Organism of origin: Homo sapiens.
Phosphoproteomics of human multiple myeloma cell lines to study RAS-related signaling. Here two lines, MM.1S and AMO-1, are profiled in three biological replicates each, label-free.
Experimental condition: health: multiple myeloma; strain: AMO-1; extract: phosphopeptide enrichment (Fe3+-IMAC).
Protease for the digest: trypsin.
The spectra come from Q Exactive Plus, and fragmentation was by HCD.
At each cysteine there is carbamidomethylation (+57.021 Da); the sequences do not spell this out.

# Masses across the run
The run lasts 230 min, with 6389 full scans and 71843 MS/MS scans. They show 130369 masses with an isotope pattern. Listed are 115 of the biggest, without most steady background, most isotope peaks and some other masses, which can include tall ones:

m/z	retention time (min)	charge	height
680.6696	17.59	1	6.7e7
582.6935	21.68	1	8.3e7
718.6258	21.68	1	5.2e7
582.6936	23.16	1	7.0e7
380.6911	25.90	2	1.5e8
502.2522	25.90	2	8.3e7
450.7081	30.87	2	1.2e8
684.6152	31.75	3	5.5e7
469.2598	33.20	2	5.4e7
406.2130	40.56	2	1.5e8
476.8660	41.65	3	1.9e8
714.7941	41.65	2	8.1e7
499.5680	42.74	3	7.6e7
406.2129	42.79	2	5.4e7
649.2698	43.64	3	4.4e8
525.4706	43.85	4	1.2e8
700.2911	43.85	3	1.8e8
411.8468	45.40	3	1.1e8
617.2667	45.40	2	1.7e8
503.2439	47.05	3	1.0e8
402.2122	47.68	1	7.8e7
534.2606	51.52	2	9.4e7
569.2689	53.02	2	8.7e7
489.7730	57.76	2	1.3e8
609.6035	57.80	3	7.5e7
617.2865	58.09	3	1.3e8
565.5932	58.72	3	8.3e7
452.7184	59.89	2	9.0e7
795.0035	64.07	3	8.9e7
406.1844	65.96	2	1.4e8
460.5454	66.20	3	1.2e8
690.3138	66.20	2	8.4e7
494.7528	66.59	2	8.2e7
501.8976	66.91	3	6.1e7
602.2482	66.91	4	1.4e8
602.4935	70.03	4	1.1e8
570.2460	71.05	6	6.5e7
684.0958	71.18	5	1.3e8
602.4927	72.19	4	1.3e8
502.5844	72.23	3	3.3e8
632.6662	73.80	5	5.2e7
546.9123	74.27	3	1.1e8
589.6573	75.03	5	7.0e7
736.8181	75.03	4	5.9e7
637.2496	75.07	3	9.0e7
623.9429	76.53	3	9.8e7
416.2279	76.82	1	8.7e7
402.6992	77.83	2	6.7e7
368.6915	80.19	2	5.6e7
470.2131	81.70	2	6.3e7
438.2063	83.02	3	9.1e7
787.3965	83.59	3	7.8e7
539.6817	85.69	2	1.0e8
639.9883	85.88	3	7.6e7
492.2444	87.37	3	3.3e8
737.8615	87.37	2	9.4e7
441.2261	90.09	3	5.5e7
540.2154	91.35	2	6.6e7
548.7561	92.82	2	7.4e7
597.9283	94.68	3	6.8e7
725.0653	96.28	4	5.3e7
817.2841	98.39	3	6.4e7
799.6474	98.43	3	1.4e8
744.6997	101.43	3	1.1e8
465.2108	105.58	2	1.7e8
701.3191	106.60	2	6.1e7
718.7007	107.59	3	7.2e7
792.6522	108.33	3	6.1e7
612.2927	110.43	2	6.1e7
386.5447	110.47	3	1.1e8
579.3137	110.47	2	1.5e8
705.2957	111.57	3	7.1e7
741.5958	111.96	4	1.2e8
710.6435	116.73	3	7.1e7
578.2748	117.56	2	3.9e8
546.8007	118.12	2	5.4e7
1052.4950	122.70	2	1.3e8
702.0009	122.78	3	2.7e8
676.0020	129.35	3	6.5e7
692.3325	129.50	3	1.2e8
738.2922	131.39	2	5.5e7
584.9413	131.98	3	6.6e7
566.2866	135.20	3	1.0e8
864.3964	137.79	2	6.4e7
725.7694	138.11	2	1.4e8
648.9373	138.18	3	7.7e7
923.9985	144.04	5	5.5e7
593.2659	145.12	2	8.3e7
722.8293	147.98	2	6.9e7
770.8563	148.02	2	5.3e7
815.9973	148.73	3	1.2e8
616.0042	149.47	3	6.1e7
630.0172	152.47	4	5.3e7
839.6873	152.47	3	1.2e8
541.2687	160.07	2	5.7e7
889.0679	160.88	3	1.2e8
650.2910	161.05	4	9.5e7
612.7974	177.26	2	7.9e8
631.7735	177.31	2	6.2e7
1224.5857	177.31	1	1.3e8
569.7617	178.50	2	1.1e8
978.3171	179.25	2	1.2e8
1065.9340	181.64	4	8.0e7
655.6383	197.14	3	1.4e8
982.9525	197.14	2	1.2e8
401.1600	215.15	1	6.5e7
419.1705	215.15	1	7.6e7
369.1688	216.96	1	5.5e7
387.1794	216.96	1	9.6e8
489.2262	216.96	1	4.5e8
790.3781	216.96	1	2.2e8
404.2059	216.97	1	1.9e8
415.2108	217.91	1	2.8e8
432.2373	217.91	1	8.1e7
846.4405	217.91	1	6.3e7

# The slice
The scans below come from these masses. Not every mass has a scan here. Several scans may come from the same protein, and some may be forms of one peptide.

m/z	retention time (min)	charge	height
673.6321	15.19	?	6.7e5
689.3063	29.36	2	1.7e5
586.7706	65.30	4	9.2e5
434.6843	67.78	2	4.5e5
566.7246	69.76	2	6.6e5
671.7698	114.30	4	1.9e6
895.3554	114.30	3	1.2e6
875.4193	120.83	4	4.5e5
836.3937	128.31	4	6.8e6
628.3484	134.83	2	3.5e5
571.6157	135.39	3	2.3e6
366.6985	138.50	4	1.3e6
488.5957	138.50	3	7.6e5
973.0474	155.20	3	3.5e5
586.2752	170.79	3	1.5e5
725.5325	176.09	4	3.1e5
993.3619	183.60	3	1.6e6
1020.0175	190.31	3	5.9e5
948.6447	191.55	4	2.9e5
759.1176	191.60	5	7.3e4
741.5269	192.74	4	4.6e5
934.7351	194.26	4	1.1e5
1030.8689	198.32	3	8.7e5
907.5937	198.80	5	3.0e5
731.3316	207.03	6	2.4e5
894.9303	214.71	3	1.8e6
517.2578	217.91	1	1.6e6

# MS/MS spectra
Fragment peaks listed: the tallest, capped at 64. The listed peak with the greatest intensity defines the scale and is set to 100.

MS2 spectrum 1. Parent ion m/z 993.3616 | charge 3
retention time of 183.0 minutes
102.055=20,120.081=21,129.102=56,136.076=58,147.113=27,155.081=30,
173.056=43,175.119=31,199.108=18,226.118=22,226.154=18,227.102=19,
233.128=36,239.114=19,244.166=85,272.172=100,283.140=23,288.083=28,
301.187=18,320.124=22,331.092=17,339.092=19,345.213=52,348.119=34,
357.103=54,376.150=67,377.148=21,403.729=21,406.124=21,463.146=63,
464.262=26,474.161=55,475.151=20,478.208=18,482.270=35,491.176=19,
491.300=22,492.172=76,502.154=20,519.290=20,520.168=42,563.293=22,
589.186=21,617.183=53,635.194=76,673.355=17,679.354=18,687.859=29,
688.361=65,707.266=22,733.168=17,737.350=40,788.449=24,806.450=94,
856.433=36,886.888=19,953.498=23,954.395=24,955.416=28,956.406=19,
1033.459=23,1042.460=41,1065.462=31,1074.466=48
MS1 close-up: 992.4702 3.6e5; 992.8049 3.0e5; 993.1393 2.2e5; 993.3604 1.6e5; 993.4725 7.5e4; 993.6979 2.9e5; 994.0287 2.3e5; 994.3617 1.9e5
Annotated peaks: {"y1 +K": 147.11, "y2 +P": 244.17, "y3 +T": 345.21, "y4 +H": 482.27, "y7 +PQV": 806.45, "y7++": 403.73, "b2 +DG": 173.06, "b3 +D": 288.08, "b6 +S(+79.97)YD": 733.17, "y1-H2O": 129.10, "y2-H2O": 226.15, "y4-H2O": 464.26, "y4-NH3++": 233.13, "y15-H3PO4++": 886.89, "y18-H3PO4++": 1074.47, "b4-H3PO4": 357.10, "b5-H3PO4": 520.17, "b6-H3PO4": 635.19, "internal-YDP": 376.15, "internal-EEM(+15.99)": 406.12, "internal-DPYD": 491.18, "internal-PQVHT": 563.29, "E immonium": 102.06, "F immonium": 120.08, "Y immonium": 136.08}
Best match: DGDS(+79.97)YDPYDFS(+79.97)DTEEEM(+15.99)PQVHTPK
ID confidence: more likely than not
Other possibilities: DGDS(+79.97)YDPYDFSDT(+79.97)EEEM(+15.99)PQVHTPK - less likely
Same sequence; the site is what is uncertain.
Source protein: DNA replication licensing factor MCM3 (MCM3, P25205)

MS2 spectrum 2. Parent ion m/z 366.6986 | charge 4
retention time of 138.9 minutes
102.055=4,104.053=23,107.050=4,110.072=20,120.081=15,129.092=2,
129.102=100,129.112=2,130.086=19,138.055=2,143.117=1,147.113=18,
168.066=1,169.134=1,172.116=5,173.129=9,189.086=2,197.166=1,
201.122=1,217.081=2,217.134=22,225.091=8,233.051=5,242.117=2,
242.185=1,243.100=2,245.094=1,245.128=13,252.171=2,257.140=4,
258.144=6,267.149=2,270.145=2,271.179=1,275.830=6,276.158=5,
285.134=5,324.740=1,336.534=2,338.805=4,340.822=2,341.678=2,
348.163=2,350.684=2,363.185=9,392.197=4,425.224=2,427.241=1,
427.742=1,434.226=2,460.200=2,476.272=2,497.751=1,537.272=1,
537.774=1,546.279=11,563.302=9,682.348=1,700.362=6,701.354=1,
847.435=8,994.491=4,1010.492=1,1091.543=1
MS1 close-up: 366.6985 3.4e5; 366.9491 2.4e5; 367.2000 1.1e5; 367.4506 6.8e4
Annotated peaks: {"y1 +K": 147.11, "y2 +E": 276.16, "y3 +S": 363.19, "y4 +L": 476.27, "y5 +S": 563.30, "y6 +H": 700.36, "y6++": 350.68, "y7 +F": 847.44, "y8 +F": 994.49, "y8++": 497.75, "y9 +P": 1091.54, "y9++": 546.28, "b2 +MI": 245.13, "y1-H2O": 129.10, "y1-NH3": 130.09, "y2-H2O": 258.14, "y6-H2O": 682.35, "y6-H2O++": 341.68, "y9-H2O++": 537.27, "y9-NH3++": 537.77, "a2": 217.13, "internal-SL-CO": 173.13, "internal-SE-CO": 189.09, "internal-SL": 201.12, "internal-SE": 217.08, "internal-IK": 242.19, "internal-FH-CO": 257.14, "internal-FH": 285.13, "internal-PFF": 392.20, "E immonium": 102.06, "M immonium": 104.05, "H immonium": 110.07, "F immonium": 120.08}
Best match: MIKPFFHSLSEK
ID confidence: almost certain
Source protein: Thioredoxin (TXN, P10599)

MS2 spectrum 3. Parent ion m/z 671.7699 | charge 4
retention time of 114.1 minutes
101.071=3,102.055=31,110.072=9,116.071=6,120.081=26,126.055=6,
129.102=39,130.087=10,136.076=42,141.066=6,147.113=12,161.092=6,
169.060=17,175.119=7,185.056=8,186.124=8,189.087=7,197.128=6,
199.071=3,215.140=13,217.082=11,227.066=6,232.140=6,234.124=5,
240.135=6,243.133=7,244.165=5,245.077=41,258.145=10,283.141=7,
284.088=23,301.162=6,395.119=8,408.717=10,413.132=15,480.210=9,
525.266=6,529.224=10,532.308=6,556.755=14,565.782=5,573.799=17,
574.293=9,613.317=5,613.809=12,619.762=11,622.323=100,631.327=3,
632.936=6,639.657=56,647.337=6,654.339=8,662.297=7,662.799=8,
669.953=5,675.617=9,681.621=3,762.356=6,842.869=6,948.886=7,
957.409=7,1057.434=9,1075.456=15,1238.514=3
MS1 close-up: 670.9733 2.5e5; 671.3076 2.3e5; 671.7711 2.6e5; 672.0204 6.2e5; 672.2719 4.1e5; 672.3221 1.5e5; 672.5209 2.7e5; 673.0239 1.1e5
Annotated peaks: {"y1 +K": 147.11, "y4 +QKE": 532.31, "y5 +D": 647.34, "y6 +D": 762.36, "y15++": 948.89, "y15+++": 632.94, "y1-H2O": 129.10, "y1-NH3": 130.09, "y2-H2O": 258.15, "y9-H3PO4": 1075.46, "y10-H3PO4": 1238.51, "y10-H3PO4++": 619.76, "y14-H3PO4++": 842.87, "y16-H3PO4++": 957.41, "b2-H2O": 169.06, "b3-H2O": 284.09, "b4-H2O": 413.13, "a1": 102.06, "Q immonium": 101.07, "F immonium": 120.08, "Y immonium": 136.08}
Best match: EGDELEDNGKNFYES(+79.97)DDDQKEK
ID confidence: highly likely
Source protein: AP-3 complex subunit beta-1 (AP3B1, O00203)

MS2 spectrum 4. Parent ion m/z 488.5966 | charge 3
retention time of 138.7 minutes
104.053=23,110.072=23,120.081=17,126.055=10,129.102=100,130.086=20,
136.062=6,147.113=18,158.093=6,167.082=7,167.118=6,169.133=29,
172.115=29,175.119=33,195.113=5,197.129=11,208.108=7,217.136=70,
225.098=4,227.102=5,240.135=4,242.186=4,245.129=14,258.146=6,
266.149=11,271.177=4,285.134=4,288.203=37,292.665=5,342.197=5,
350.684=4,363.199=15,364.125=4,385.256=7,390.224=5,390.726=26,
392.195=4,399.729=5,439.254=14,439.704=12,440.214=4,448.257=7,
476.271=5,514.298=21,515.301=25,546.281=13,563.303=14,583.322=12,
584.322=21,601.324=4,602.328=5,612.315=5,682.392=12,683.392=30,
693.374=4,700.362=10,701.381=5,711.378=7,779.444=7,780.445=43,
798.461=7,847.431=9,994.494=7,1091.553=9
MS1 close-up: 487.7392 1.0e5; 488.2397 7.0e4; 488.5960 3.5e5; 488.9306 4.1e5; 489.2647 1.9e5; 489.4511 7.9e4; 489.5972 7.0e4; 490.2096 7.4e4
Same neutral mass as scan 2, in a different charge state and at about the same time. Shared peaks include scan 2's y4, y5, y6, y6++, y7, y8, y9 and y9++.
Annotated peaks: {"y1 +K": 147.11, "y4 +LSE": 476.27, "y5 +S": 563.30, "y6 +H": 700.36, "y6++": 350.68, "y7 +F": 847.43, "y8 +F": 994.49, "y9 +P": 1091.55, "y9++": 546.28, "b2 +MI": 245.13, "y1-H2O": 129.10, "y1-NH3": 130.09, "y2-H2O": 258.15, "y10-H2O++": 601.32, "a2": 217.14, "internal-PFF": 392.20, "M immonium": 104.05, "H immonium": 110.07, "F immonium": 120.08}
Best match: MIKPFFHSLSEK
ID confidence: almost certain
Source protein: Thioredoxin (TXN, P10599)

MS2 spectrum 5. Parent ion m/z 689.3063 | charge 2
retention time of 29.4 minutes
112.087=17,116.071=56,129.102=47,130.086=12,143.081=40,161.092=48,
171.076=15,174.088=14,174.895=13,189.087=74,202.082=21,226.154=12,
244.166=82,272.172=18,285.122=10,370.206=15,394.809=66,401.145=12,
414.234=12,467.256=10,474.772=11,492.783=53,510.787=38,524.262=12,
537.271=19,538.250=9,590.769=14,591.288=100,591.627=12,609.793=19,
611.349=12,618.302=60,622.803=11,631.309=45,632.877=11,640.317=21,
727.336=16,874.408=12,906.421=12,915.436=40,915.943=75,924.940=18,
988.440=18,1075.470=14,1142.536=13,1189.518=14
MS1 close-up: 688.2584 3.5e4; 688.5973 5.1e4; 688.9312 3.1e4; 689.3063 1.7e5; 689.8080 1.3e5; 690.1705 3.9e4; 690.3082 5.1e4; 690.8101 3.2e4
Annotated peaks: {"y2 +PK": 244.17, "y5 +KTS(+79.97)": 640.32, "y6 +S": 727.34, "y7 +F": 874.41, "y8 +N": 988.44, "y9 +S": 1075.47, "y9++": 538.25, "y10 +N": 1189.52, "b2 +ST": 189.09, "y1-H2O": 129.10, "y1-NH3": 130.09, "y2-H2O": 226.15, "y4-H3PO4": 414.23, "b2-H2O": 171.08, "b3-H2O": 285.12, "a2": 161.09}
Best match: STNSNFSKTS(+79.97)PK
ID confidence: highly likely
Other possibilities: STNSNFSKT(+79.97)SPK - less likely
Same sequence; the site is what is uncertain.
Source protein: Chromodomain Y-like protein (CDYL, Q9Y232)

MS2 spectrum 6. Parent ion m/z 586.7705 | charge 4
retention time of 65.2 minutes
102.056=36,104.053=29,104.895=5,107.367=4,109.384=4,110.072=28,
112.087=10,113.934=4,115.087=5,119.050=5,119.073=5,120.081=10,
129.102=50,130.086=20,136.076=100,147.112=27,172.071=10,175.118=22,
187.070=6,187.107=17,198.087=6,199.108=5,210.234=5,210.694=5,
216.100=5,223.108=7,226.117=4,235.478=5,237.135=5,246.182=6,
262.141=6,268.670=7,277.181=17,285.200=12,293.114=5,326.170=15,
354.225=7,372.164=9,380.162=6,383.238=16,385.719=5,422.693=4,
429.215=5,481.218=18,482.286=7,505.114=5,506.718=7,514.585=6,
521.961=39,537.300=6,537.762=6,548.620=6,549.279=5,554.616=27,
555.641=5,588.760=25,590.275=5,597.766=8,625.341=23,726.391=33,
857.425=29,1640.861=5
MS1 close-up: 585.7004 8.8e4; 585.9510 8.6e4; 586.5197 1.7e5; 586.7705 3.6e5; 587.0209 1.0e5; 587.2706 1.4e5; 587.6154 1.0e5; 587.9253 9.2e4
Annotated peaks: {"y1 +K": 147.11, "y2 +V": 246.18, "y3 +H": 383.24, "y5 +NQ": 625.34, "y6 +T": 726.39, "y7 +M": 857.43, "y7++": 429.22, "b2 +RK": 285.20, "b11++": 597.77, "y1-H2O": 129.10, "y1-NH3": 130.09, "b3-H3PO4": 354.23, "b4-H3PO4": 482.29, "b8-H2O++": 481.22, "b11-H2O++": 588.76, "internal-NG": 172.07, "internal-GE": 187.07, "internal-TN-H2O": 198.09, "internal-TN": 216.10, "internal-HV": 237.14, "internal-YE": 293.11, "E immonium": 102.06, "M immonium": 104.05, "H immonium": 110.07, "R-NH3 immonium": 112.09, "Y immonium": 136.08}
Best match: RKS(+79.97)QVNGEAGSYEMTNQHVK picked at isotope +1
ID confidence: about even
Other possibilities: RKSQVNGEAGS(+79.97)YEMTNQHVK picked at isotope +1 - about even
Same sequence; the site is what is uncertain.
Source protein: CTD small phosphatase-like protein 2 (CTDSPL2, Q05D32)

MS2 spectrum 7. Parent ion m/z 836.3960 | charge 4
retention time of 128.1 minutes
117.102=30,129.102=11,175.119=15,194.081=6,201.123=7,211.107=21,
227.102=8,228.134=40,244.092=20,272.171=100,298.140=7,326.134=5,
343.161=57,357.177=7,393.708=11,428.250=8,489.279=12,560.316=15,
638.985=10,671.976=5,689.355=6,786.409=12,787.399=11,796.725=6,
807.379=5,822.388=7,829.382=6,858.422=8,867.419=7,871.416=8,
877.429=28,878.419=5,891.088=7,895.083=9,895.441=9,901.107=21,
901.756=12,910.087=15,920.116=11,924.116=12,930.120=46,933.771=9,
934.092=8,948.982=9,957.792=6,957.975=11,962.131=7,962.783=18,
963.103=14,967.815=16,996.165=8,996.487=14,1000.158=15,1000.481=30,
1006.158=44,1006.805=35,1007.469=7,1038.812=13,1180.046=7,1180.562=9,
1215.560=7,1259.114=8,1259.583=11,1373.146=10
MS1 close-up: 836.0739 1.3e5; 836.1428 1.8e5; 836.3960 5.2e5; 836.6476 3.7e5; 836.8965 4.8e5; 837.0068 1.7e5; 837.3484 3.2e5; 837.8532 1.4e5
Annotated peaks: {"y1 +R": 175.12, "y2 +P": 272.17, "y24+++": 829.38, "y26+++ +GQ": 891.09, "y27+++ +G": 910.09, "y28+++ +A": 933.77, "y29+++ +S": 962.78, "y31+++ +DL": 1038.81, "b2 +VQ": 228.13, "b3 +D": 343.16, "y19-H3PO4++": 957.98, "b2-NH3": 211.11, "b3-NH3": 326.13, "internal-QDL": 357.18}
Best match: VQDLSAGGQGSLTDSGPERRPEGPGAQAPSS(+79.97)PR picked at isotope +1
ID confidence: about even
Other possibilities: VQDLSAGGQGSLTDSGPERRPEGPGAQAPS(+79.97)SPR picked at isotope +1 - less likely
Same sequence; the site is what is uncertain.
Source protein: Alpha-taxilin (TXLNA, P40222), if the peptide is right

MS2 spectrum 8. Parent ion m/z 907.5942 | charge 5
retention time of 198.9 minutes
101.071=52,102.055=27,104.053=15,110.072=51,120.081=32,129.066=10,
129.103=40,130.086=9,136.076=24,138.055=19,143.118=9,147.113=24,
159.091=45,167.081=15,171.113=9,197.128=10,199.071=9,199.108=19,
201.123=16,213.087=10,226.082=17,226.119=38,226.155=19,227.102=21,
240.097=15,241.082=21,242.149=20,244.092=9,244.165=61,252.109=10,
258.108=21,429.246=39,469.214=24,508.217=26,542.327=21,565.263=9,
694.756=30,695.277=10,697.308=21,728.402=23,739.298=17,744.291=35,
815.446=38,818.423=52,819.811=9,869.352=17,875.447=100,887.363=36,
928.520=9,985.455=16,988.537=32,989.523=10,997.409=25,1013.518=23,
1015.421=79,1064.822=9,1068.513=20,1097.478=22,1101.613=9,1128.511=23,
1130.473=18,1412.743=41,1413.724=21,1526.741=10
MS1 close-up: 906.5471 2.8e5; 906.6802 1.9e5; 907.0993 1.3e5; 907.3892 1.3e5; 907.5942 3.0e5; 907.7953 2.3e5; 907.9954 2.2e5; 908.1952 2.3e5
Annotated peaks: {"y1 +K": 147.11, "y2 +P": 244.17, "y4 +GQ": 429.25, "y5 +L": 542.33, "y6 +W": 728.40, "y7 +S": 815.45, "y8 +I": 928.52, "y12": 1412.74, "b2 +EN": 244.09, "b8": 887.36, "b9 +Q": 1015.42, "b9++": 508.22, "b10 +I": 1128.51, "y1-H2O": 129.10, "y1-NH3": 130.09, "y2-H2O": 226.16, "b2-H2O": 226.08, "b4-H2O": 469.21, "b6-H2O": 697.31, "b8-H2O": 869.35, "b9-H2O": 997.41, "a1": 102.06, "internal-LG-CO": 143.12, "internal-LG": 171.11, "internal-EP-CO": 199.11, "internal-IS": 201.12, "internal-PD": 213.09, "internal-PQ": 226.12, "internal-EP": 227.10, "internal-QE-H2O": 240.10, "internal-QI": 242.15, "internal-HN": 252.11, "internal-QE": 258.11, "Q immonium": 101.07, "M immonium": 104.05, "H immonium": 110.07, "F immonium": 120.08, "W immonium": 159.09}
Best match: ENSRPMGDQIQEPES(+79.97)EHGS(+79.97)EPDFLHNPQMQISWLGQPK picked at isotope +1
ID confidence: more likely than not
Other possibilities: ENSRPMGDQIQEPES(+79.97)EHGS(+79.97)EPDFLHN(+0.98)PQMQISWLGQPK - less likely
Either deamidation, or the instrument picked a heavier isotope.
Source protein: Cohesin subunit SA-1 (STAG1, Q8WVM7)

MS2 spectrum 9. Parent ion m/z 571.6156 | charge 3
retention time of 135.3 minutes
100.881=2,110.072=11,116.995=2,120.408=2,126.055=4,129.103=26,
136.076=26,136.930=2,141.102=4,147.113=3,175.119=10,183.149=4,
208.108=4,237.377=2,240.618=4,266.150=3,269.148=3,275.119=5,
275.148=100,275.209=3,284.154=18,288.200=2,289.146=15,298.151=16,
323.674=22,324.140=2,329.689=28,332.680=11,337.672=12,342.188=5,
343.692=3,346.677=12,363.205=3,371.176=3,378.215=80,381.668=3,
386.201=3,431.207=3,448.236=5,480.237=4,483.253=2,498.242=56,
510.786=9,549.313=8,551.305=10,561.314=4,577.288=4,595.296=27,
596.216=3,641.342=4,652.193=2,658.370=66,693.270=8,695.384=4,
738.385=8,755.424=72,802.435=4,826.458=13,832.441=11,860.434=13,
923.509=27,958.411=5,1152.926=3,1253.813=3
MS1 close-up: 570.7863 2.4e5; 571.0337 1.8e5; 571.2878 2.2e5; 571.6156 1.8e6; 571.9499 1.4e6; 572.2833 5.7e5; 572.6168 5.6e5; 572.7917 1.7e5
Annotated peaks: {"y1 +R": 175.12, "y2 +L": 288.20, "y3 +C": 448.24, "y4 +I": 561.31, "y5 +P": 658.37, "y5++": 329.69, "y6 +P": 755.42, "y6++": 378.22, "y7 +A": 826.46, "y8 +P": 923.51, "y9++ +P": 510.79, "b3 +RGQ": 342.19, "b5 +SS(+79.97)": 596.22, "b6 +P": 693.27, "b9 +PPA": 958.41, "y3-NH3": 431.21, "y5-NH3": 641.34, "b5-H3PO4": 498.24, "b6-H3PO4": 595.30, "b6-H3PO4++": 298.15, "b7-H3PO4++": 346.68, "b9-H3PO4": 860.43, "internal-PPA": 266.15, "internal-PIC": 371.18}
Best match: RGQSS(+79.97)PPPAPPICLR
ID confidence: about even
Other possibilities: RGQS(+79.97)SPPPAPPICLR - about even
Same sequence; the site is what is uncertain.
Source protein: WD repeat-containing protein 62 (WDR62, O43379)

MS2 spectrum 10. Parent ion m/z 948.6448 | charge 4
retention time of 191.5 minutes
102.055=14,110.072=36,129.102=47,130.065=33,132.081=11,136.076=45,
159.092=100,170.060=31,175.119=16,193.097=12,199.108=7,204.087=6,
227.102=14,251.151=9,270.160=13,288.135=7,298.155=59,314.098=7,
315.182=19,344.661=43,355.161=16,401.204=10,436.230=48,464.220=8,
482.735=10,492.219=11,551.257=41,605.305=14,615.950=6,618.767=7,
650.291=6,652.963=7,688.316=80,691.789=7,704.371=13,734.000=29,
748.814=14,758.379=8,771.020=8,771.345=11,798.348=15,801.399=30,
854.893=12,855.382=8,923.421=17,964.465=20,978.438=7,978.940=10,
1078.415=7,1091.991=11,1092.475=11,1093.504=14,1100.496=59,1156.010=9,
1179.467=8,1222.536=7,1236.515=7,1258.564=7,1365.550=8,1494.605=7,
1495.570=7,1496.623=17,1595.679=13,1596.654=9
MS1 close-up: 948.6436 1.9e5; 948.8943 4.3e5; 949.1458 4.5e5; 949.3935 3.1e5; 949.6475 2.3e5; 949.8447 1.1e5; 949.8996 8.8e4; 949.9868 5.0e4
Annotated peaks: {"y1 +R": 175.12, "y3 +FN": 436.23, "y4 +D": 551.26, "y5 +H": 688.32, "y5++": 344.66, "y6 +I": 801.40, "y6++": 401.20, "y7 +Y": 964.47, "y7++": 482.74, "y8 +E": 1093.50, "y10++ +CE": 691.79, "y11 +N": 1496.62, "y11++": 748.81, "y12 +V": 1595.68, "y12++": 798.35, "y13++ +L": 854.89, "y14++ +H": 923.42, "y14+++": 615.95, "y17++ +PEQ": 1100.50, "y17+++": 734.00, "b2 +WK": 315.18, "b5 +GYD": 650.29, "y15-H2O++": 978.44, "y15-NH3++": 978.94, "y17-NH3++": 1091.99, "y18-H2O++": 1156.01, "b2-NH3": 298.16, "b9-H3PO4": 1078.42, "b10-H3PO4": 1179.47, "b20-H3PO4++": 1236.52, "internal-EP-CO": 199.11, "internal-EP": 227.10, "internal-HL": 251.15, "internal-TW": 288.14, "internal-PEQ": 355.16, "internal-PEQH": 492.22, "internal-PEQHL": 605.31, "internal-PEQHLV": 704.37, "E immonium": 102.06, "H immonium": 110.07, "Y immonium": 136.08, "W immonium": 159.09}
Best match: WKGYDS(+79.97)EDDTWEPEQHLVNCEEYIHDFNR
ID confidence: highly likely
Other possibilities: WKGYDSEDDT(+79.97)WEPEQHLVNCEEYIHDFNR - less likely
Same sequence; the site is what is uncertain.
Source protein: Chromodomain Y-like protein (CDYL, Q9Y232)

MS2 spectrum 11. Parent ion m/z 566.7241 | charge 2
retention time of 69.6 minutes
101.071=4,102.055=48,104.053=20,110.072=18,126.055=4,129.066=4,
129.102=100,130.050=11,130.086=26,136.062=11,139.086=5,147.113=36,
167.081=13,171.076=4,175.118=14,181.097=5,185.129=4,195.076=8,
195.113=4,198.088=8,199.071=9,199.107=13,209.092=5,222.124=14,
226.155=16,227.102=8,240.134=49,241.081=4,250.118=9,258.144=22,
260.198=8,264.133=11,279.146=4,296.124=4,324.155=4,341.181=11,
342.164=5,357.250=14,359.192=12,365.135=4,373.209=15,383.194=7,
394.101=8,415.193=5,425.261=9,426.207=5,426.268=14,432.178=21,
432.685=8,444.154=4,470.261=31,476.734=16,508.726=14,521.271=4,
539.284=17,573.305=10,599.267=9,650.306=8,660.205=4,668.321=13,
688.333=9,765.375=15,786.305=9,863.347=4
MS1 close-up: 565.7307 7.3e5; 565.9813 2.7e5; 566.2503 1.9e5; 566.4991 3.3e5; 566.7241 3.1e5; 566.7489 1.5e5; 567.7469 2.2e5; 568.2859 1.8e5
Annotated peaks: {"y1 +K": 147.11, "y2 +I": 260.20, "y3 +P": 357.25, "y6 +DM(+15.99)S(+79.97)": 786.31, "y1-H2O": 129.10, "y1-NH3": 130.09, "y4-H3PO4": 426.27, "y5-H3PO4": 573.31, "y6-H3PO4": 688.33, "b2-H2O": 198.09, "b2-NH3": 199.07, "b4-H2O": 444.15, "a1": 101.07, "M immonium": 104.05}
Best match: QSMDM(+15.99)S(+79.97)PIK
ID confidence: almost certain
Source protein: ATP-dependent RNA helicase DHX8 (DHX8, Q14562)

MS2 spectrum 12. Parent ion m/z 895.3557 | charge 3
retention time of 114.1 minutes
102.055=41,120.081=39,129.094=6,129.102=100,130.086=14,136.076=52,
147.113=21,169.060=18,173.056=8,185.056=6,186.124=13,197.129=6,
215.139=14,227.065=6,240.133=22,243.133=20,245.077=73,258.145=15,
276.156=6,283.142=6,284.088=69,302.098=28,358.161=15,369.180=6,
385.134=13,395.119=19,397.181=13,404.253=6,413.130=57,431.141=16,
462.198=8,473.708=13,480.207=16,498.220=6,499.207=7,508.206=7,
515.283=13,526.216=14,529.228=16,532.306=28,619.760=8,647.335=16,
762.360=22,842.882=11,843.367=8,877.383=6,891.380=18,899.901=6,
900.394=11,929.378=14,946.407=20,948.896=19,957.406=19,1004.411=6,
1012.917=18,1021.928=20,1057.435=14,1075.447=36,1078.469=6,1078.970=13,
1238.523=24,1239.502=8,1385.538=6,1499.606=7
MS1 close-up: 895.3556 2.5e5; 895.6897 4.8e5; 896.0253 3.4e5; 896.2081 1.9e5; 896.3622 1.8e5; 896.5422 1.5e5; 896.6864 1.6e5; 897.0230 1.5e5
The same neutral mass as scan 3, at another charge and at about the same time. The peaks in common include scan 3's y1, y4, y5, y6 and y15++.
Annotated peaks: {"y1 +K": 147.11, "y2 +E": 276.16, "y3 +K": 404.25, "y4 +Q": 532.31, "y5 +D": 647.34, "y6 +D": 762.36, "y7 +D": 877.38, "y15++": 948.90, "b3 +EGD": 302.10, "b4 +E": 431.14, "y1-H2O": 129.10, "y1-NH3": 130.09, "y2-H2O": 258.15, "y4-NH3": 515.28, "y8-H3PO4": 946.41, "y8-H3PO4++": 473.71, "y9-H3PO4": 1075.45, "y10-H3PO4": 1238.52, "y10-H3PO4++": 619.76, "y12-H3PO4": 1499.61, "y14-H3PO4++": 842.88, "y15-H3PO4++": 899.90, "y16-H3PO4++": 957.41, "y17-H3PO4++": 1021.93, "y18-H3PO4++": 1078.47, "b2-H2O": 169.06, "b3-H2O": 284.09, "b4-H2O": 413.13, "b5-H2O": 526.22, "a1": 102.06, "internal-GD": 173.06, "internal-GK": 186.12, "internal-EL-CO": 215.14, "internal-DE-H2O": 227.07, "internal-EL": 243.13, "internal-DE": 245.08, "internal-DEL": 358.16, "F immonium": 120.08, "Y immonium": 136.08, "y18-H3PO4++ 13C": 1078.97}
Best match: EGDELEDNGKNFYES(+79.97)DDDQKEK
ID confidence: almost certain
Source protein: AP-3 complex subunit beta-1 (AP3B1, O00203)

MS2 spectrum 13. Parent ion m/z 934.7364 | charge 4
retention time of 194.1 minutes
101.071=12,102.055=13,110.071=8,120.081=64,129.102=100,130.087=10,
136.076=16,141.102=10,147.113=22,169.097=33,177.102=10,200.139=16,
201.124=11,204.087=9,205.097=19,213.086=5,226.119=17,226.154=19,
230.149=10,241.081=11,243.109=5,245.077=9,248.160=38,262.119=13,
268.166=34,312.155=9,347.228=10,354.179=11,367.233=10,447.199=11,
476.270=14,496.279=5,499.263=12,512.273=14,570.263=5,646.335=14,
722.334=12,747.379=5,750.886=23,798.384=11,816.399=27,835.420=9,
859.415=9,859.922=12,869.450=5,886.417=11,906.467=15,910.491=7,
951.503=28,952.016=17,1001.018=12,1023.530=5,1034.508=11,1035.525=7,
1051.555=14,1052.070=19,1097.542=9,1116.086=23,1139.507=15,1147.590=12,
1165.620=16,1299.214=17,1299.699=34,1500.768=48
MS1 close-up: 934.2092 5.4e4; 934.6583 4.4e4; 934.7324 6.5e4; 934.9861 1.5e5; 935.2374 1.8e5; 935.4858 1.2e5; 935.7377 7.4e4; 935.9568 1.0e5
Annotated peaks: {"y1 +K": 147.11, "y2 +T": 248.16, "y3 +V": 347.23, "y4 +E": 476.27, "y6 +MD": 722.33, "y7 +L": 835.42, "y8 +A": 906.47, "y9 +Q": 1034.51, "y10 +I": 1147.59, "y13 +PQQ": 1500.77, "y13++": 750.89, "y17++": 951.50, "y18++ +V": 1001.02, "y19++ +T": 1051.56, "y20++ +E": 1116.09, "y21++ +V": 1165.62, "y24++ +PAV": 1299.21, "y32++++": 869.45, "b2 +FG": 205.10, "b3 +G": 262.12, "b5 +GQ": 447.20, "b7 +AK": 646.34, "b8 +T": 747.38, "b11 +S(+79.97)PK": 1139.51, "b11++": 570.26, "y1-H2O": 129.10, "y1-NH3": 130.09, "y2-H2O": 230.15, "b9-H3PO4": 816.40, "b17-H2O++": 859.42, "b17-NH3++": 859.92, "a2": 177.10, "internal-PA-CO": 141.10, "internal-PA": 169.10, "internal-AK": 200.14, "internal-TV": 201.12, "internal-PQ": 226.12, "internal-PK": 226.15, "internal-GGQ": 243.11, "internal-DE": 245.08, "internal-PAV": 268.17, "internal-PQQ": 354.18, "internal-PAVV": 367.23, "internal-PAVVE": 496.28, "Q immonium": 101.07, "E immonium": 102.06, "F immonium": 120.08}
Best match: FGGGQAKTS(+79.97)PKPAVVETVTTAKPQQIQALMDEVTK
ID confidence: almost certain
Source protein: Methionine--tRNA ligase, cytoplasmic (MARS1, P56192)

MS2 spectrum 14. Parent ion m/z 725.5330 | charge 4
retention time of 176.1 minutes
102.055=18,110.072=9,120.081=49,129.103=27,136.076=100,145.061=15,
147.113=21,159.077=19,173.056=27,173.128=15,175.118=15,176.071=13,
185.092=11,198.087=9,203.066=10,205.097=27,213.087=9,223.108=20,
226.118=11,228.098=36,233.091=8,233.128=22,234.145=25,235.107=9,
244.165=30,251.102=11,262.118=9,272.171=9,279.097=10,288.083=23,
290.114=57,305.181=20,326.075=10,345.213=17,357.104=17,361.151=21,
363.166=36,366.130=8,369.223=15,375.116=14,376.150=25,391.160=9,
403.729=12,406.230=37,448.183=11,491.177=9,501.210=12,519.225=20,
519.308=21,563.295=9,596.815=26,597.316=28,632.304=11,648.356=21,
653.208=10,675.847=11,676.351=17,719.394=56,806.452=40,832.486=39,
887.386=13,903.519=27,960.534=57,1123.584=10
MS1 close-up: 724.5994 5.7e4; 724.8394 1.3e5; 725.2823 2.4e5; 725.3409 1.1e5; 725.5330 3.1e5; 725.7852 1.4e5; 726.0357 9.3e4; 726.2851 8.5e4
Annotated peaks: {"y1 +K": 147.11, "y2 +P": 244.17, "y3 +T": 345.21, "y7": 806.45, "y7++": 403.73, "b2 +DG": 173.06, "b3 +D": 288.08, "b4 +S": 375.12, "b6 +YD": 653.21, "y1-H2O": 129.10, "y4-NH3++": 233.13, "b4-H2O": 357.10, "a2": 145.06, "internal-DSY": 366.13, "internal-YDP": 376.15, "internal-DPYD": 491.18, "internal-PQVHT": 563.30, "E immonium": 102.06, "H immonium": 110.07, "F immonium": 120.08, "Y immonium": 136.08}
Best match: DGDSYDPYDFS(+79.97)DTEEEM(+15.99)PQVHTPK picked at isotope +1
ID confidence: about even
Other possibilities: DGDSYDPY(+79.97)DFSDTEEEM(+15.99)PQVHTPK picked at isotope +1 - less likely; DGDSYDPYDFSDT(+79.97)EEEM(+15.99)PQVHTPK picked at isotope +1 - less likely
Same sequence; the site is what is uncertain.
Source protein: DNA replication licensing factor MCM3 (MCM3, P25205)

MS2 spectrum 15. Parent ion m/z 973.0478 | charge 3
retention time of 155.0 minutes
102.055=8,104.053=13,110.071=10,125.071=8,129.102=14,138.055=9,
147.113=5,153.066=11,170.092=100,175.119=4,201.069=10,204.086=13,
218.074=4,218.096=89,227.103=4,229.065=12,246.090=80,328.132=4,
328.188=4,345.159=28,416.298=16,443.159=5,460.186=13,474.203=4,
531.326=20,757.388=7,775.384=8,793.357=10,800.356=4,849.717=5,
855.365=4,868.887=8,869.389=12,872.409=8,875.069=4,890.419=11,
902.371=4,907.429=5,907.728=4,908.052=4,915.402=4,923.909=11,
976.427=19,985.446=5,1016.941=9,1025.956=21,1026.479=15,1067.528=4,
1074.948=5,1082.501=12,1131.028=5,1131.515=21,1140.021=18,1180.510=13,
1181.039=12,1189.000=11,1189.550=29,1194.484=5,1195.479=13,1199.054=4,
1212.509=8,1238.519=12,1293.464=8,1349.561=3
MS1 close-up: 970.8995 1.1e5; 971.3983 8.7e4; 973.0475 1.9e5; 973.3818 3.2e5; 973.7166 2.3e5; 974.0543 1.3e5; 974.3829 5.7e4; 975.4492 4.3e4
Annotated peaks: {"y1 +K": 147.11, "y3 +RL": 416.30, "y4 +D": 531.33, "y7 +DED": 890.42, "b2 +NM": 246.09, "b3 +V": 345.16, "b4 +D": 460.19, "y1-H2O": 129.10, "y6-H2O": 757.39, "y7-H2O": 872.41, "b2-NH3": 229.07, "b3-NH3": 328.13, "b4-NH3": 443.16, "a2": 218.10, "internal-VDL": 328.19, "E immonium": 102.06, "M immonium": 104.05, "H immonium": 110.07}
Best match: NMVDLVNTHHLHS(+79.97)S(+79.97)S(+79.97)DDEDDRLK
ID confidence: about even
Other possibilities: NMVDLVNT(+79.97)HHLHS(+79.97)SS(+79.97)DDEDDRLK - less likely; NMVDLVNT(+79.97)HHLHS(+79.97)S(+79.97)SDDEDDRLK - less likely; NMVDLVNT(+79.97)HHLHSS(+79.97)S(+79.97)DDEDDRLK - less likely
Same sequence; the site is what is uncertain.
Source protein: Serine/threonine-protein phosphatase 6 regulatory subunit 1 (PPP6R1, Q9UPN7)

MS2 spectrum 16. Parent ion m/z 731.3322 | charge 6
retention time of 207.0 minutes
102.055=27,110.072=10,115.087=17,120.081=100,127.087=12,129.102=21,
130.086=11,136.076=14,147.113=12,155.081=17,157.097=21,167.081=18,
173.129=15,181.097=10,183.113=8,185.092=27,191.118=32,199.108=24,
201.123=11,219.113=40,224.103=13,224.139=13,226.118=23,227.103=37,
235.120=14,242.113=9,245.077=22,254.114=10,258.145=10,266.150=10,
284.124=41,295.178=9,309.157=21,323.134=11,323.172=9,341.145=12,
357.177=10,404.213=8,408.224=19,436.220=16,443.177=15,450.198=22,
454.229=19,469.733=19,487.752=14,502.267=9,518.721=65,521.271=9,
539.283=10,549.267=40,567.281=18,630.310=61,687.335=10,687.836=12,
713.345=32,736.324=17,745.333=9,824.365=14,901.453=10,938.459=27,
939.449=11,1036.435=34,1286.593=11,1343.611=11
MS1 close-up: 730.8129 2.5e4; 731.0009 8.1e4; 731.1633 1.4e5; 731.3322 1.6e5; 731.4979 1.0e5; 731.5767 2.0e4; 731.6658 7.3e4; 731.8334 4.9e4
Annotated peaks: {"y1 +K": 147.11, "y3 +QE": 404.21, "y5 +PE": 630.31, "y8 +PQT(+79.97)": 1036.44, "y8++": 518.72, "b2 +FA": 219.11, "b8": 901.45, "b12": 1286.59, "b13 +G": 1343.61, "y1-H2O": 129.10, "y1-NH3": 130.09, "y2-H2O": 258.15, "y6-H3PO4": 713.35, "y6-H3PO4++": 357.18, "y8-H3PO4": 938.46, "y8-H3PO4++": 469.73, "y13-H3PO4++": 745.33, "b5-H2O": 502.27, "a2": 191.12, "internal-PG-CO": 127.09, "internal-PG": 155.08, "internal-PS-CO": 157.10, "internal-PS-H2O": 167.08, "internal-SL-CO": 173.13, "internal-PT-H2O": 181.10, "internal-SL-H2O": 183.11, "internal-PS": 185.09, "internal-PT": 199.11, "internal-SL": 201.12, "internal-GPS-H2O": 224.10, "internal-PQ": 226.12, "internal-PE": 227.10, "internal-PH": 235.12, "internal-GPS": 242.11, "internal-ED": 245.08, "internal-PEG": 284.12, "internal-PTED": 443.18, "internal-PEGPSV": 567.28, "E immonium": 102.06, "H immonium": 110.07, "F immonium": 120.08}
Best match: FATSLPHFPGCAGPTEDELSLPEGPSVPS(+79.97)SSLPQT(+79.97)PEQEK picked at isotope +2
ID confidence: less likely
Other possibilities: FATSLPHFPGCAGPTEDELSLPEGPSVPSS(+79.97)SLPQT(+79.97)PEQEK picked at isotope +2 - less likely; FATSLPHFPGCAGPTEDELSLPEGPSVPSSS(+79.97)LPQT(+79.97)PEQEK picked at isotope +2 - less likely; FATSLPHFPGCAGPTEDELSLPEGPS(+79.97)VPSSSLPQT(+79.97)PEQEK picked at isotope +2 - less likely
Same sequence; the site is what is uncertain.
Source protein: WD repeat-containing protein 62 (WDR62, O43379), if the peptide is right

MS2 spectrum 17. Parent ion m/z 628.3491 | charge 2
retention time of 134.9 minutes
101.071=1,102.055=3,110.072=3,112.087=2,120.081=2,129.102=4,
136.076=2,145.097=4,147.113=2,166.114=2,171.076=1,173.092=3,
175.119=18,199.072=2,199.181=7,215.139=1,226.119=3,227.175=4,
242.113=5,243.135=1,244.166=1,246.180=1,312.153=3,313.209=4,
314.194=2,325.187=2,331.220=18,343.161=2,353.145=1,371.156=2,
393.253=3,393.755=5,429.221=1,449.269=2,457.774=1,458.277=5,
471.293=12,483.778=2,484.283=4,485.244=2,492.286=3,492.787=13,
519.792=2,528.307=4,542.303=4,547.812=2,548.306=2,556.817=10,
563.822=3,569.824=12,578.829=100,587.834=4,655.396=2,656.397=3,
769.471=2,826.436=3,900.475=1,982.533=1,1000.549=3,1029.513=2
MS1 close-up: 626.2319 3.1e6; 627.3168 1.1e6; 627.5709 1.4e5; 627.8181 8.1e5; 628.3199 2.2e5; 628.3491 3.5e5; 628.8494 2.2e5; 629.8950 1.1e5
Annotated peaks: {"y1 +K": 147.11, "y2 +V": 246.18, "y4 +PQ": 471.29, "y8": 900.48, "y9 +E": 1029.51, "b2 +IL": 227.18, "y1-H2O": 129.10, "a2": 199.18, "Q immonium": 101.07, "E immonium": 102.06}
Best match: ILEDNSIPQVK
ID confidence: more likely than not
Source protein: Pyruvate dehydrogenase E1 component subunit beta, mitochondrial (PDHB, P11177), if the peptide is right

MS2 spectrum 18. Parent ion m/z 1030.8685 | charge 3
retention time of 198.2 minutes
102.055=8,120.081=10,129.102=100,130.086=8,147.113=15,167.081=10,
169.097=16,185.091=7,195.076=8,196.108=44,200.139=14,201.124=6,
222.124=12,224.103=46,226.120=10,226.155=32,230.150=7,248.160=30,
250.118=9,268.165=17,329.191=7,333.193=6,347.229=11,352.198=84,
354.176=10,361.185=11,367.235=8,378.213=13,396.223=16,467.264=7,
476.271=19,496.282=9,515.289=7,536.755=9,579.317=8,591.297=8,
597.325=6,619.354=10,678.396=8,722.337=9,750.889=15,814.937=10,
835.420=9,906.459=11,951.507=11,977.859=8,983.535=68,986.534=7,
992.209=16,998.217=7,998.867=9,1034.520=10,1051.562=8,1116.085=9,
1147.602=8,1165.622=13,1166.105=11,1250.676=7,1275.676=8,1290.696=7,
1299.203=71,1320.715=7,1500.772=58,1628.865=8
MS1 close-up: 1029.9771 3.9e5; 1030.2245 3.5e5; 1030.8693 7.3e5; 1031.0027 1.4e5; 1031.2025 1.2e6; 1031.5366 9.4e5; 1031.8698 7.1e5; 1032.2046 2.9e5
Compared with scan 13, this peptide measures about 645.33 Da lighter. The peaks in common include scan 13's y10, y13, y13++, y17++, y19++, y20++, y21++ and y24++.
Annotated peaks: {"y1 +K": 147.11, "y2 +T": 248.16, "y3 +V": 347.23, "y4 +E": 476.27, "y5 +D": 591.30, "y6 +M": 722.34, "y7 +L": 835.42, "y8 +A": 906.46, "y9 +Q": 1034.52, "y10 +I": 1147.60, "y13 +PQQ": 1500.77, "y13++": 750.89, "y14 +K": 1628.87, "y14++": 814.94, "y17++ +TTA": 951.51, "y19++ +TV": 1051.56, "y20++ +E": 1116.09, "y21++ +V": 1165.62, "y23++ +AV": 1250.68, "y24++ +P": 1299.20, "y1-H2O": 129.10, "y1-NH3": 130.09, "y2-H2O": 230.15, "y24-NH3++": 1290.70, "b4-H3PO4": 396.22, "b10-H2O++": 536.76, "p-H3PO4+++": 998.22, "internal-PAV": 268.17, "internal-PQQ": 354.18, "internal-PAVV": 367.24, "internal-PQQI": 467.26, "internal-PAVVET": 597.33, "E immonium": 102.06}
Best match: TS(+79.97)PKPAVVETVTTAKPQQIQALMDEVTK
ID confidence: more likely than not
Other possibilities: T(+79.97)SPKPAVVETVTTAKPQQIQALMDEVTK - less likely
Same sequence; the site is what is uncertain.
Source protein: Methionine--tRNA ligase, cytoplasmic (MARS1, P56192)

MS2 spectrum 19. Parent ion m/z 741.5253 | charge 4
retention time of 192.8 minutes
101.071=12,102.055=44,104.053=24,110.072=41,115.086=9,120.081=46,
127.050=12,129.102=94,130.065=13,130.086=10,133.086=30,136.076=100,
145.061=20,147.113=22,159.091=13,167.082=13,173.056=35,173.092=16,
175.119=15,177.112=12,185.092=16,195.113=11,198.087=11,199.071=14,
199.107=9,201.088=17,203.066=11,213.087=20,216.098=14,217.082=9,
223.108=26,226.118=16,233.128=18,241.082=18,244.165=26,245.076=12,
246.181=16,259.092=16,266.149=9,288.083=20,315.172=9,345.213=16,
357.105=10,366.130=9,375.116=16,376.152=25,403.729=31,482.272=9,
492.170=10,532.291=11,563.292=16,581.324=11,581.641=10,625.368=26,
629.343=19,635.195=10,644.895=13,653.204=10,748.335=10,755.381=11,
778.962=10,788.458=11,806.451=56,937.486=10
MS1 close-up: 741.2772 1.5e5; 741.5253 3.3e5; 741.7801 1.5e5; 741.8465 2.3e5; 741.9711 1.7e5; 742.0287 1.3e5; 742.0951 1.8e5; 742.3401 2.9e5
Annotated peaks: {"y1 +K": 147.11, "y2 +P": 244.17, "y3 +T": 345.21, "y4 +H": 482.27, "y7 +PQV": 806.45, "y7++": 403.73, "y8 +M": 937.49, "b2 +DG": 173.06, "b3 +D": 288.08, "b4 +S": 375.12, "b6 +YD": 653.20, "y1-H2O": 129.10, "y1-NH3": 130.09, "y4-NH3++": 233.13, "b4-H2O": 357.11, "b6-H2O": 635.20, "a2": 145.06, "internal-DP-CO": 185.09, "internal-TP": 199.11, "internal-DS": 203.07, "internal-DP": 213.09, "internal-PQ": 226.12, "internal-EE-H2O": 241.08, "internal-EE": 259.09, "internal-DSY": 366.13, "internal-YDP": 376.15, "internal-PQVHT": 563.29, "Q immonium": 101.07, "E immonium": 102.06, "M immonium": 104.05, "H immonium": 110.07, "F immonium": 120.08, "Y immonium": 136.08}
Best match: DGDSYDPYDFS(+79.97)DT(+79.97)EEEMPQVHTPK picked at isotope +1
ID confidence: about even
Other possibilities: DGDSYDPY(+79.97)DFS(+79.97)DTEEEMPQVHTPK picked at isotope +1 - less likely; DGDSYDPY(+79.97)DFSDT(+79.97)EEEMPQVHTPK picked at isotope +1 - less likely
Same sequence; the site is what is uncertain.
Source protein: DNA replication licensing factor MCM3 (MCM3, P25205)

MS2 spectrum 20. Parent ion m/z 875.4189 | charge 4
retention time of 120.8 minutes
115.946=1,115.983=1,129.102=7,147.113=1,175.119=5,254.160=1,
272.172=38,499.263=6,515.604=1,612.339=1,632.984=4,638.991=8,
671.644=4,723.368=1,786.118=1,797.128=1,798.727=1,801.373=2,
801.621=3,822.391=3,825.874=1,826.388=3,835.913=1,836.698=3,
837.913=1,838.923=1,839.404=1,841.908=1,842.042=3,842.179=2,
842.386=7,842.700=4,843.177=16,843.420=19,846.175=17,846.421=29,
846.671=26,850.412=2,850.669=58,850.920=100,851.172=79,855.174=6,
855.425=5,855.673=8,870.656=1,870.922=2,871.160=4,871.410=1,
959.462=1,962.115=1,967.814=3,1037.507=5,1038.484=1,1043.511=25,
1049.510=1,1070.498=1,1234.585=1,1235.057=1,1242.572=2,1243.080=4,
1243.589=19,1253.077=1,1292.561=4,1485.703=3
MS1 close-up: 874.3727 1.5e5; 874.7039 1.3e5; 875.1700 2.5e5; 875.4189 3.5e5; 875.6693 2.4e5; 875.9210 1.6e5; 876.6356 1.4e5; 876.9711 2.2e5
Annotated peaks: {"y1 +R": 175.12, "y2 +P": 272.17, "y19+++": 671.64, "y24++": 1243.59, "b4": 499.26, "b5 +L": 612.34, "b15": 1485.70, "b21+++": 723.37, "b23+++ +PE": 798.73, "y2-H2O": 254.16, "y24-H2O++": 1234.59, "y24-NH3++": 1235.06, "b18-NH3++": 855.43, "p-H3PO4++++": 850.67, "p-H2O++++": 870.66, "p-NH3++++": 870.92, "p-H3PO4++++ 13C": 850.92, "p-H3PO4++++ 13C2": 851.17}
Best match: RVQDLSAGGQGSLTDSGPERRPEGPGAQAPSS(+79.97)PR picked at isotope +1
ID confidence: about even
Source protein: Alpha-taxilin (TXLNA, P40222), if the peptide is right

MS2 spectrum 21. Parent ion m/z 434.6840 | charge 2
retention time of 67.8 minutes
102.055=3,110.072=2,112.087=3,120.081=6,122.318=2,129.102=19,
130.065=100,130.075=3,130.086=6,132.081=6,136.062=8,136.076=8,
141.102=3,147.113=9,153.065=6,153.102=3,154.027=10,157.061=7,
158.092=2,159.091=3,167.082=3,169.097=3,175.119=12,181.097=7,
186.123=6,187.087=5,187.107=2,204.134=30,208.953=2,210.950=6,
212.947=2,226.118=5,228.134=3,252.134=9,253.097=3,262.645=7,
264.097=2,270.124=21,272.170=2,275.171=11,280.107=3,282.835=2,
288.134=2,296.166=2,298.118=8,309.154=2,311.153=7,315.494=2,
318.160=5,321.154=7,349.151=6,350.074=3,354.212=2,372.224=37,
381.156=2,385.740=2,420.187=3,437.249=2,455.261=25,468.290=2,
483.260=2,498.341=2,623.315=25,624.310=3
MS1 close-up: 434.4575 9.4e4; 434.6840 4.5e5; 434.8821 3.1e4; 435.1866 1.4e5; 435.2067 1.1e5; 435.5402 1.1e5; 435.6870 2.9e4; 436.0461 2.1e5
Annotated peaks: {"y1 +K": 147.11, "y2 +G": 204.13, "y3 +A": 275.17, "y4 +P": 372.22, "y1-H2O": 129.10, "y1-NH3": 130.09, "y2-H2O": 186.12, "y2-NH3": 187.11, "y4-H2O": 354.21, "y5-H3PO4": 455.26, "y5-H3PO4++": 228.13, "b2-H2O": 298.12, "a1": 102.06, "a2": 288.13, "internal-PAG": 226.12, "W immonium": 159.09}
Best match: EWT(+79.97)PAGK
ID confidence: almost certain
Source protein: AP-3 complex subunit beta-1 (AP3B1, O00203)

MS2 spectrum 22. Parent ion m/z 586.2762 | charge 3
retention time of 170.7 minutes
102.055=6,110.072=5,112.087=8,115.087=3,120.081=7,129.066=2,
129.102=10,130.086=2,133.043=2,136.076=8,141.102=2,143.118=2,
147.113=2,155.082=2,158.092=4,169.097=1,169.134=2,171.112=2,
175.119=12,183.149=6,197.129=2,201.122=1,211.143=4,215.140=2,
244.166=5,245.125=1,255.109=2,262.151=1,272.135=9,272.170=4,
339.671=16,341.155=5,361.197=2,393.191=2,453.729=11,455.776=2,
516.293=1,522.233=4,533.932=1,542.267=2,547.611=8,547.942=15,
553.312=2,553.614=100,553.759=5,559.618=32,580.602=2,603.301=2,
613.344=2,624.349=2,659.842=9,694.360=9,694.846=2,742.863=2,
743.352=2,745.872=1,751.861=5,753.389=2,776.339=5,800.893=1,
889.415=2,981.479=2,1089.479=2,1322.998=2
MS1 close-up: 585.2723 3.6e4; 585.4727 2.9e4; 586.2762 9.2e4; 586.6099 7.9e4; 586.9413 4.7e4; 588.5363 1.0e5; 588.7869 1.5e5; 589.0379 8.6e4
Annotated peaks: {"y1 +R": 175.12, "y2 +S": 262.15, "y3 +M": 393.19, "y4 +E": 522.23, "y5++ +R": 339.67, "y7++ +LD": 453.73, "y10++ +VAE": 603.30, "y11++ +I": 659.84, "b2 +RD": 272.14, "y1-NH3": 158.09, "y2-NH3": 245.13, "y6-NH3": 776.34, "y7-NH3": 889.42, "y12-H3PO4++": 694.36, "y13-H3PO4++": 751.86, "b2-NH3": 255.11, "b3-H3PO4": 341.16, "b5-H3PO4": 553.31, "b6-H3PO4": 624.35, "b7-H3PO4": 753.39, "b13-H3PO4++": 742.86, "p-H3PO4+++": 553.61, "p-NH3+++": 580.60, "internal-VA-CO": 143.12, "internal-VA": 171.11, "E immonium": 102.06, "R-NH3 immonium": 112.09}
Best match: RDS(+79.97)IVAELDREMSR
ID confidence: almost certain
Source protein: Coatomer subunit epsilon (COPE, O14579)

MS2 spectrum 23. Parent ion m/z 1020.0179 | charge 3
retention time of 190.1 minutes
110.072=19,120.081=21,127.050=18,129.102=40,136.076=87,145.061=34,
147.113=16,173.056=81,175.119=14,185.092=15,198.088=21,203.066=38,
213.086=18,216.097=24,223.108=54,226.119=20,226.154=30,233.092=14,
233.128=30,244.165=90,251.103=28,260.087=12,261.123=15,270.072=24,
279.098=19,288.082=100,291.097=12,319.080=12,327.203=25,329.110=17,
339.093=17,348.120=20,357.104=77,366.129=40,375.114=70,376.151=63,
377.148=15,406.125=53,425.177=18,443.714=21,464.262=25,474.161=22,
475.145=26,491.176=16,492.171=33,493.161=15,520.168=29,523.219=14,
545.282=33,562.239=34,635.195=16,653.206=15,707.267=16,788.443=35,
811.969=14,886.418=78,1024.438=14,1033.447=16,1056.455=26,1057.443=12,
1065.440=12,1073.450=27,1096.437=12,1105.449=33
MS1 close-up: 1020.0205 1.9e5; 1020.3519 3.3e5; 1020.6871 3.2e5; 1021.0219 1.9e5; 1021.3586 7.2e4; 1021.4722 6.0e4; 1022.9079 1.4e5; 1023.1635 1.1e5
Annotated peaks: {"y1 +K": 147.11, "y2 +P": 244.17, "y3 +T(+79.97)": 425.18, "y4 +H": 562.24, "y7 +PQV": 886.42, "y7++": 443.71, "y8 +M(+15.99)": 1033.45, "b2 +DG": 173.06, "b3 +D": 288.08, "b4 +S": 375.11, "b6 +YD": 653.21, "y1-H2O": 129.10, "y2-H2O": 226.15, "y3-H3PO4": 327.20, "y4-H3PO4": 464.26, "y7-H3PO4": 788.44, "b3-H2O": 270.07, "b4-H2O": 357.10, "b5-H2O": 520.17, "b6-H2O": 635.20, "a2": 145.06, "a3": 260.09, "internal-DP-CO": 185.09, "internal-DS": 203.07, "internal-DP": 213.09, "internal-SY-CO": 223.11, "internal-PQ": 226.12, "internal-SY-H2O": 233.09, "internal-PY-CO": 233.13, "internal-SY": 251.10, "internal-PY": 261.12, "internal-YD": 279.10, "internal-HT(+79.97)": 319.08, "internal-DSY-H2O": 348.12, "internal-DSY": 366.13, "internal-YDP": 376.15, "internal-EEM(+15.99)": 406.13, "internal-DPYD": 491.18, "internal-PYDF": 523.22, "H immonium": 110.07, "F immonium": 120.08, "Y immonium": 136.08}
Best match: DGDSYDPYDFS(+79.97)DT(+79.97)EEEM(+15.99)PQVHT(+79.97)PK
ID confidence: less likely
Other possibilities: DGDSYDPY(+79.97)DFS(+79.97)DTEEEM(+15.99)PQVHT(+79.97)PK - less likely; DGDSYDPY(+79.97)DFSDT(+79.97)EEEM(+15.99)PQVHT(+79.97)PK - less likely
Same sequence; the site is what is uncertain.
Source protein: DNA replication licensing factor MCM3 (MCM3, P25205)

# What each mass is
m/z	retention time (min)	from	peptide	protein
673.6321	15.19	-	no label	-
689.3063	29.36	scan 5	STNSNFSKTS(+79.97)PK (site uncertain)	CDYL
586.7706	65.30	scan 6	RKS(+79.97)QVNGEAGSYEMTNQHVK picked at isotope +1 (site uncertain)	CTDSPL2
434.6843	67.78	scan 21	EWT(+79.97)PAGK	AP3B1
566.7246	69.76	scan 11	QSMDM(+15.99)S(+79.97)PIK	DHX8
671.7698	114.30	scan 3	EGDELEDNGKNFYES(+79.97)DDDQKEK	AP3B1
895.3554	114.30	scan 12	EGDELEDNGKNFYES(+79.97)DDDQKEK	AP3B1
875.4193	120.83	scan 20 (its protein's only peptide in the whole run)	RVQDLSAGGQGSLTDSGPERRPEGPGAQAPSS(+79.97)PR picked at isotope +1 (only a guess)	TXLNA, if the peptide is right (rests on one peptide)
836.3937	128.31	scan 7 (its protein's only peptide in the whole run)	VQDLSAGGQGSLTDSGPERRPEGPGAQAPSS(+79.97)PR picked at isotope +1 (uncertain)	TXLNA, if the peptide is right (rests on one peptide)
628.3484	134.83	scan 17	ILEDNSIPQVK (uncertain)	PDHB, if the peptide is right
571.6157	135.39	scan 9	RGQSS(+79.97)PPPAPPICLR (site uncertain)	WDR62
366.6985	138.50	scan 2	MIKPFFHSLSEK	TXN
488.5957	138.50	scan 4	MIKPFFHSLSEK	TXN
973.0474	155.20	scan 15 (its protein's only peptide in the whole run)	NMVDLVNTHHLHS(+79.97)S(+79.97)S(+79.97)DDEDDRLK (site uncertain)	PPP6R1 (rests on one peptide)
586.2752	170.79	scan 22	RDS(+79.97)IVAELDREMSR	COPE
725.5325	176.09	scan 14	DGDSYDPYDFS(+79.97)DTEEEM(+15.99)PQVHTPK picked at isotope +1 (site uncertain)	MCM3
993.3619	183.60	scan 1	DGDS(+79.97)YDPYDFS(+79.97)DTEEEM(+15.99)PQVHTPK (site uncertain)	MCM3
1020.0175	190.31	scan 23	DGDSYDPYDFS(+79.97)DT(+79.97)EEEM(+15.99)PQVHT(+79.97)PK (site uncertain)	MCM3
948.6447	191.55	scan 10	WKGYDS(+79.97)EDDTWEPEQHLVNCEEYIHDFNR (site uncertain)	CDYL
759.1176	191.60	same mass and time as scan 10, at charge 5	WKGYDS(+79.97)EDDTWEPEQHLVNCEEYIHDFNR (site uncertain)	CDYL
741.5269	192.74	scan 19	DGDSYDPYDFS(+79.97)DT(+79.97)EEEMPQVHTPK picked at isotope +1 (site uncertain)	MCM3
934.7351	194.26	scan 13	FGGGQAKTS(+79.97)PKPAVVETVTTAKPQQIQALMDEVTK	MARS1
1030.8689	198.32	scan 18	TS(+79.97)PKPAVVETVTTAKPQQIQALMDEVTK (site uncertain)	MARS1
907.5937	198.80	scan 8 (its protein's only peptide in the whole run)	ENSRPMGDQIQEPES(+79.97)EHGS(+79.97)EPDFLHNPQMQISWLGQPK picked at isotope +1 (uncertain)	STAG1 (rests on one peptide)
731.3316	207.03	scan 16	FATSLPHFPGCAGPTEDELSLPEGPSVPS(+79.97)SSLPQT(+79.97)PEQEK picked at isotope +2 (only a guess)	WDR62, if the peptide is right
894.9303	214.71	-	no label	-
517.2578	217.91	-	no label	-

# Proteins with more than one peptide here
- Scans 3, 12 and 21: 2 peptides of AP-3 complex subunit beta-1 (AP3B1, O00203). These scans cover residues 262-283 and 659-665 of its 1094 residues.
- Scans 5 and 10: 2 peptides of Chromodomain Y-like protein (CDYL, Q9Y232). These scans cover residues 83-111 and 140-151 of its 598 residues.
- Scans 13 and 18: 2 peptides of Methionine--tRNA ligase, cytoplasmic (MARS1, P56192). These scans cover residues 817-851 of its 900 residues.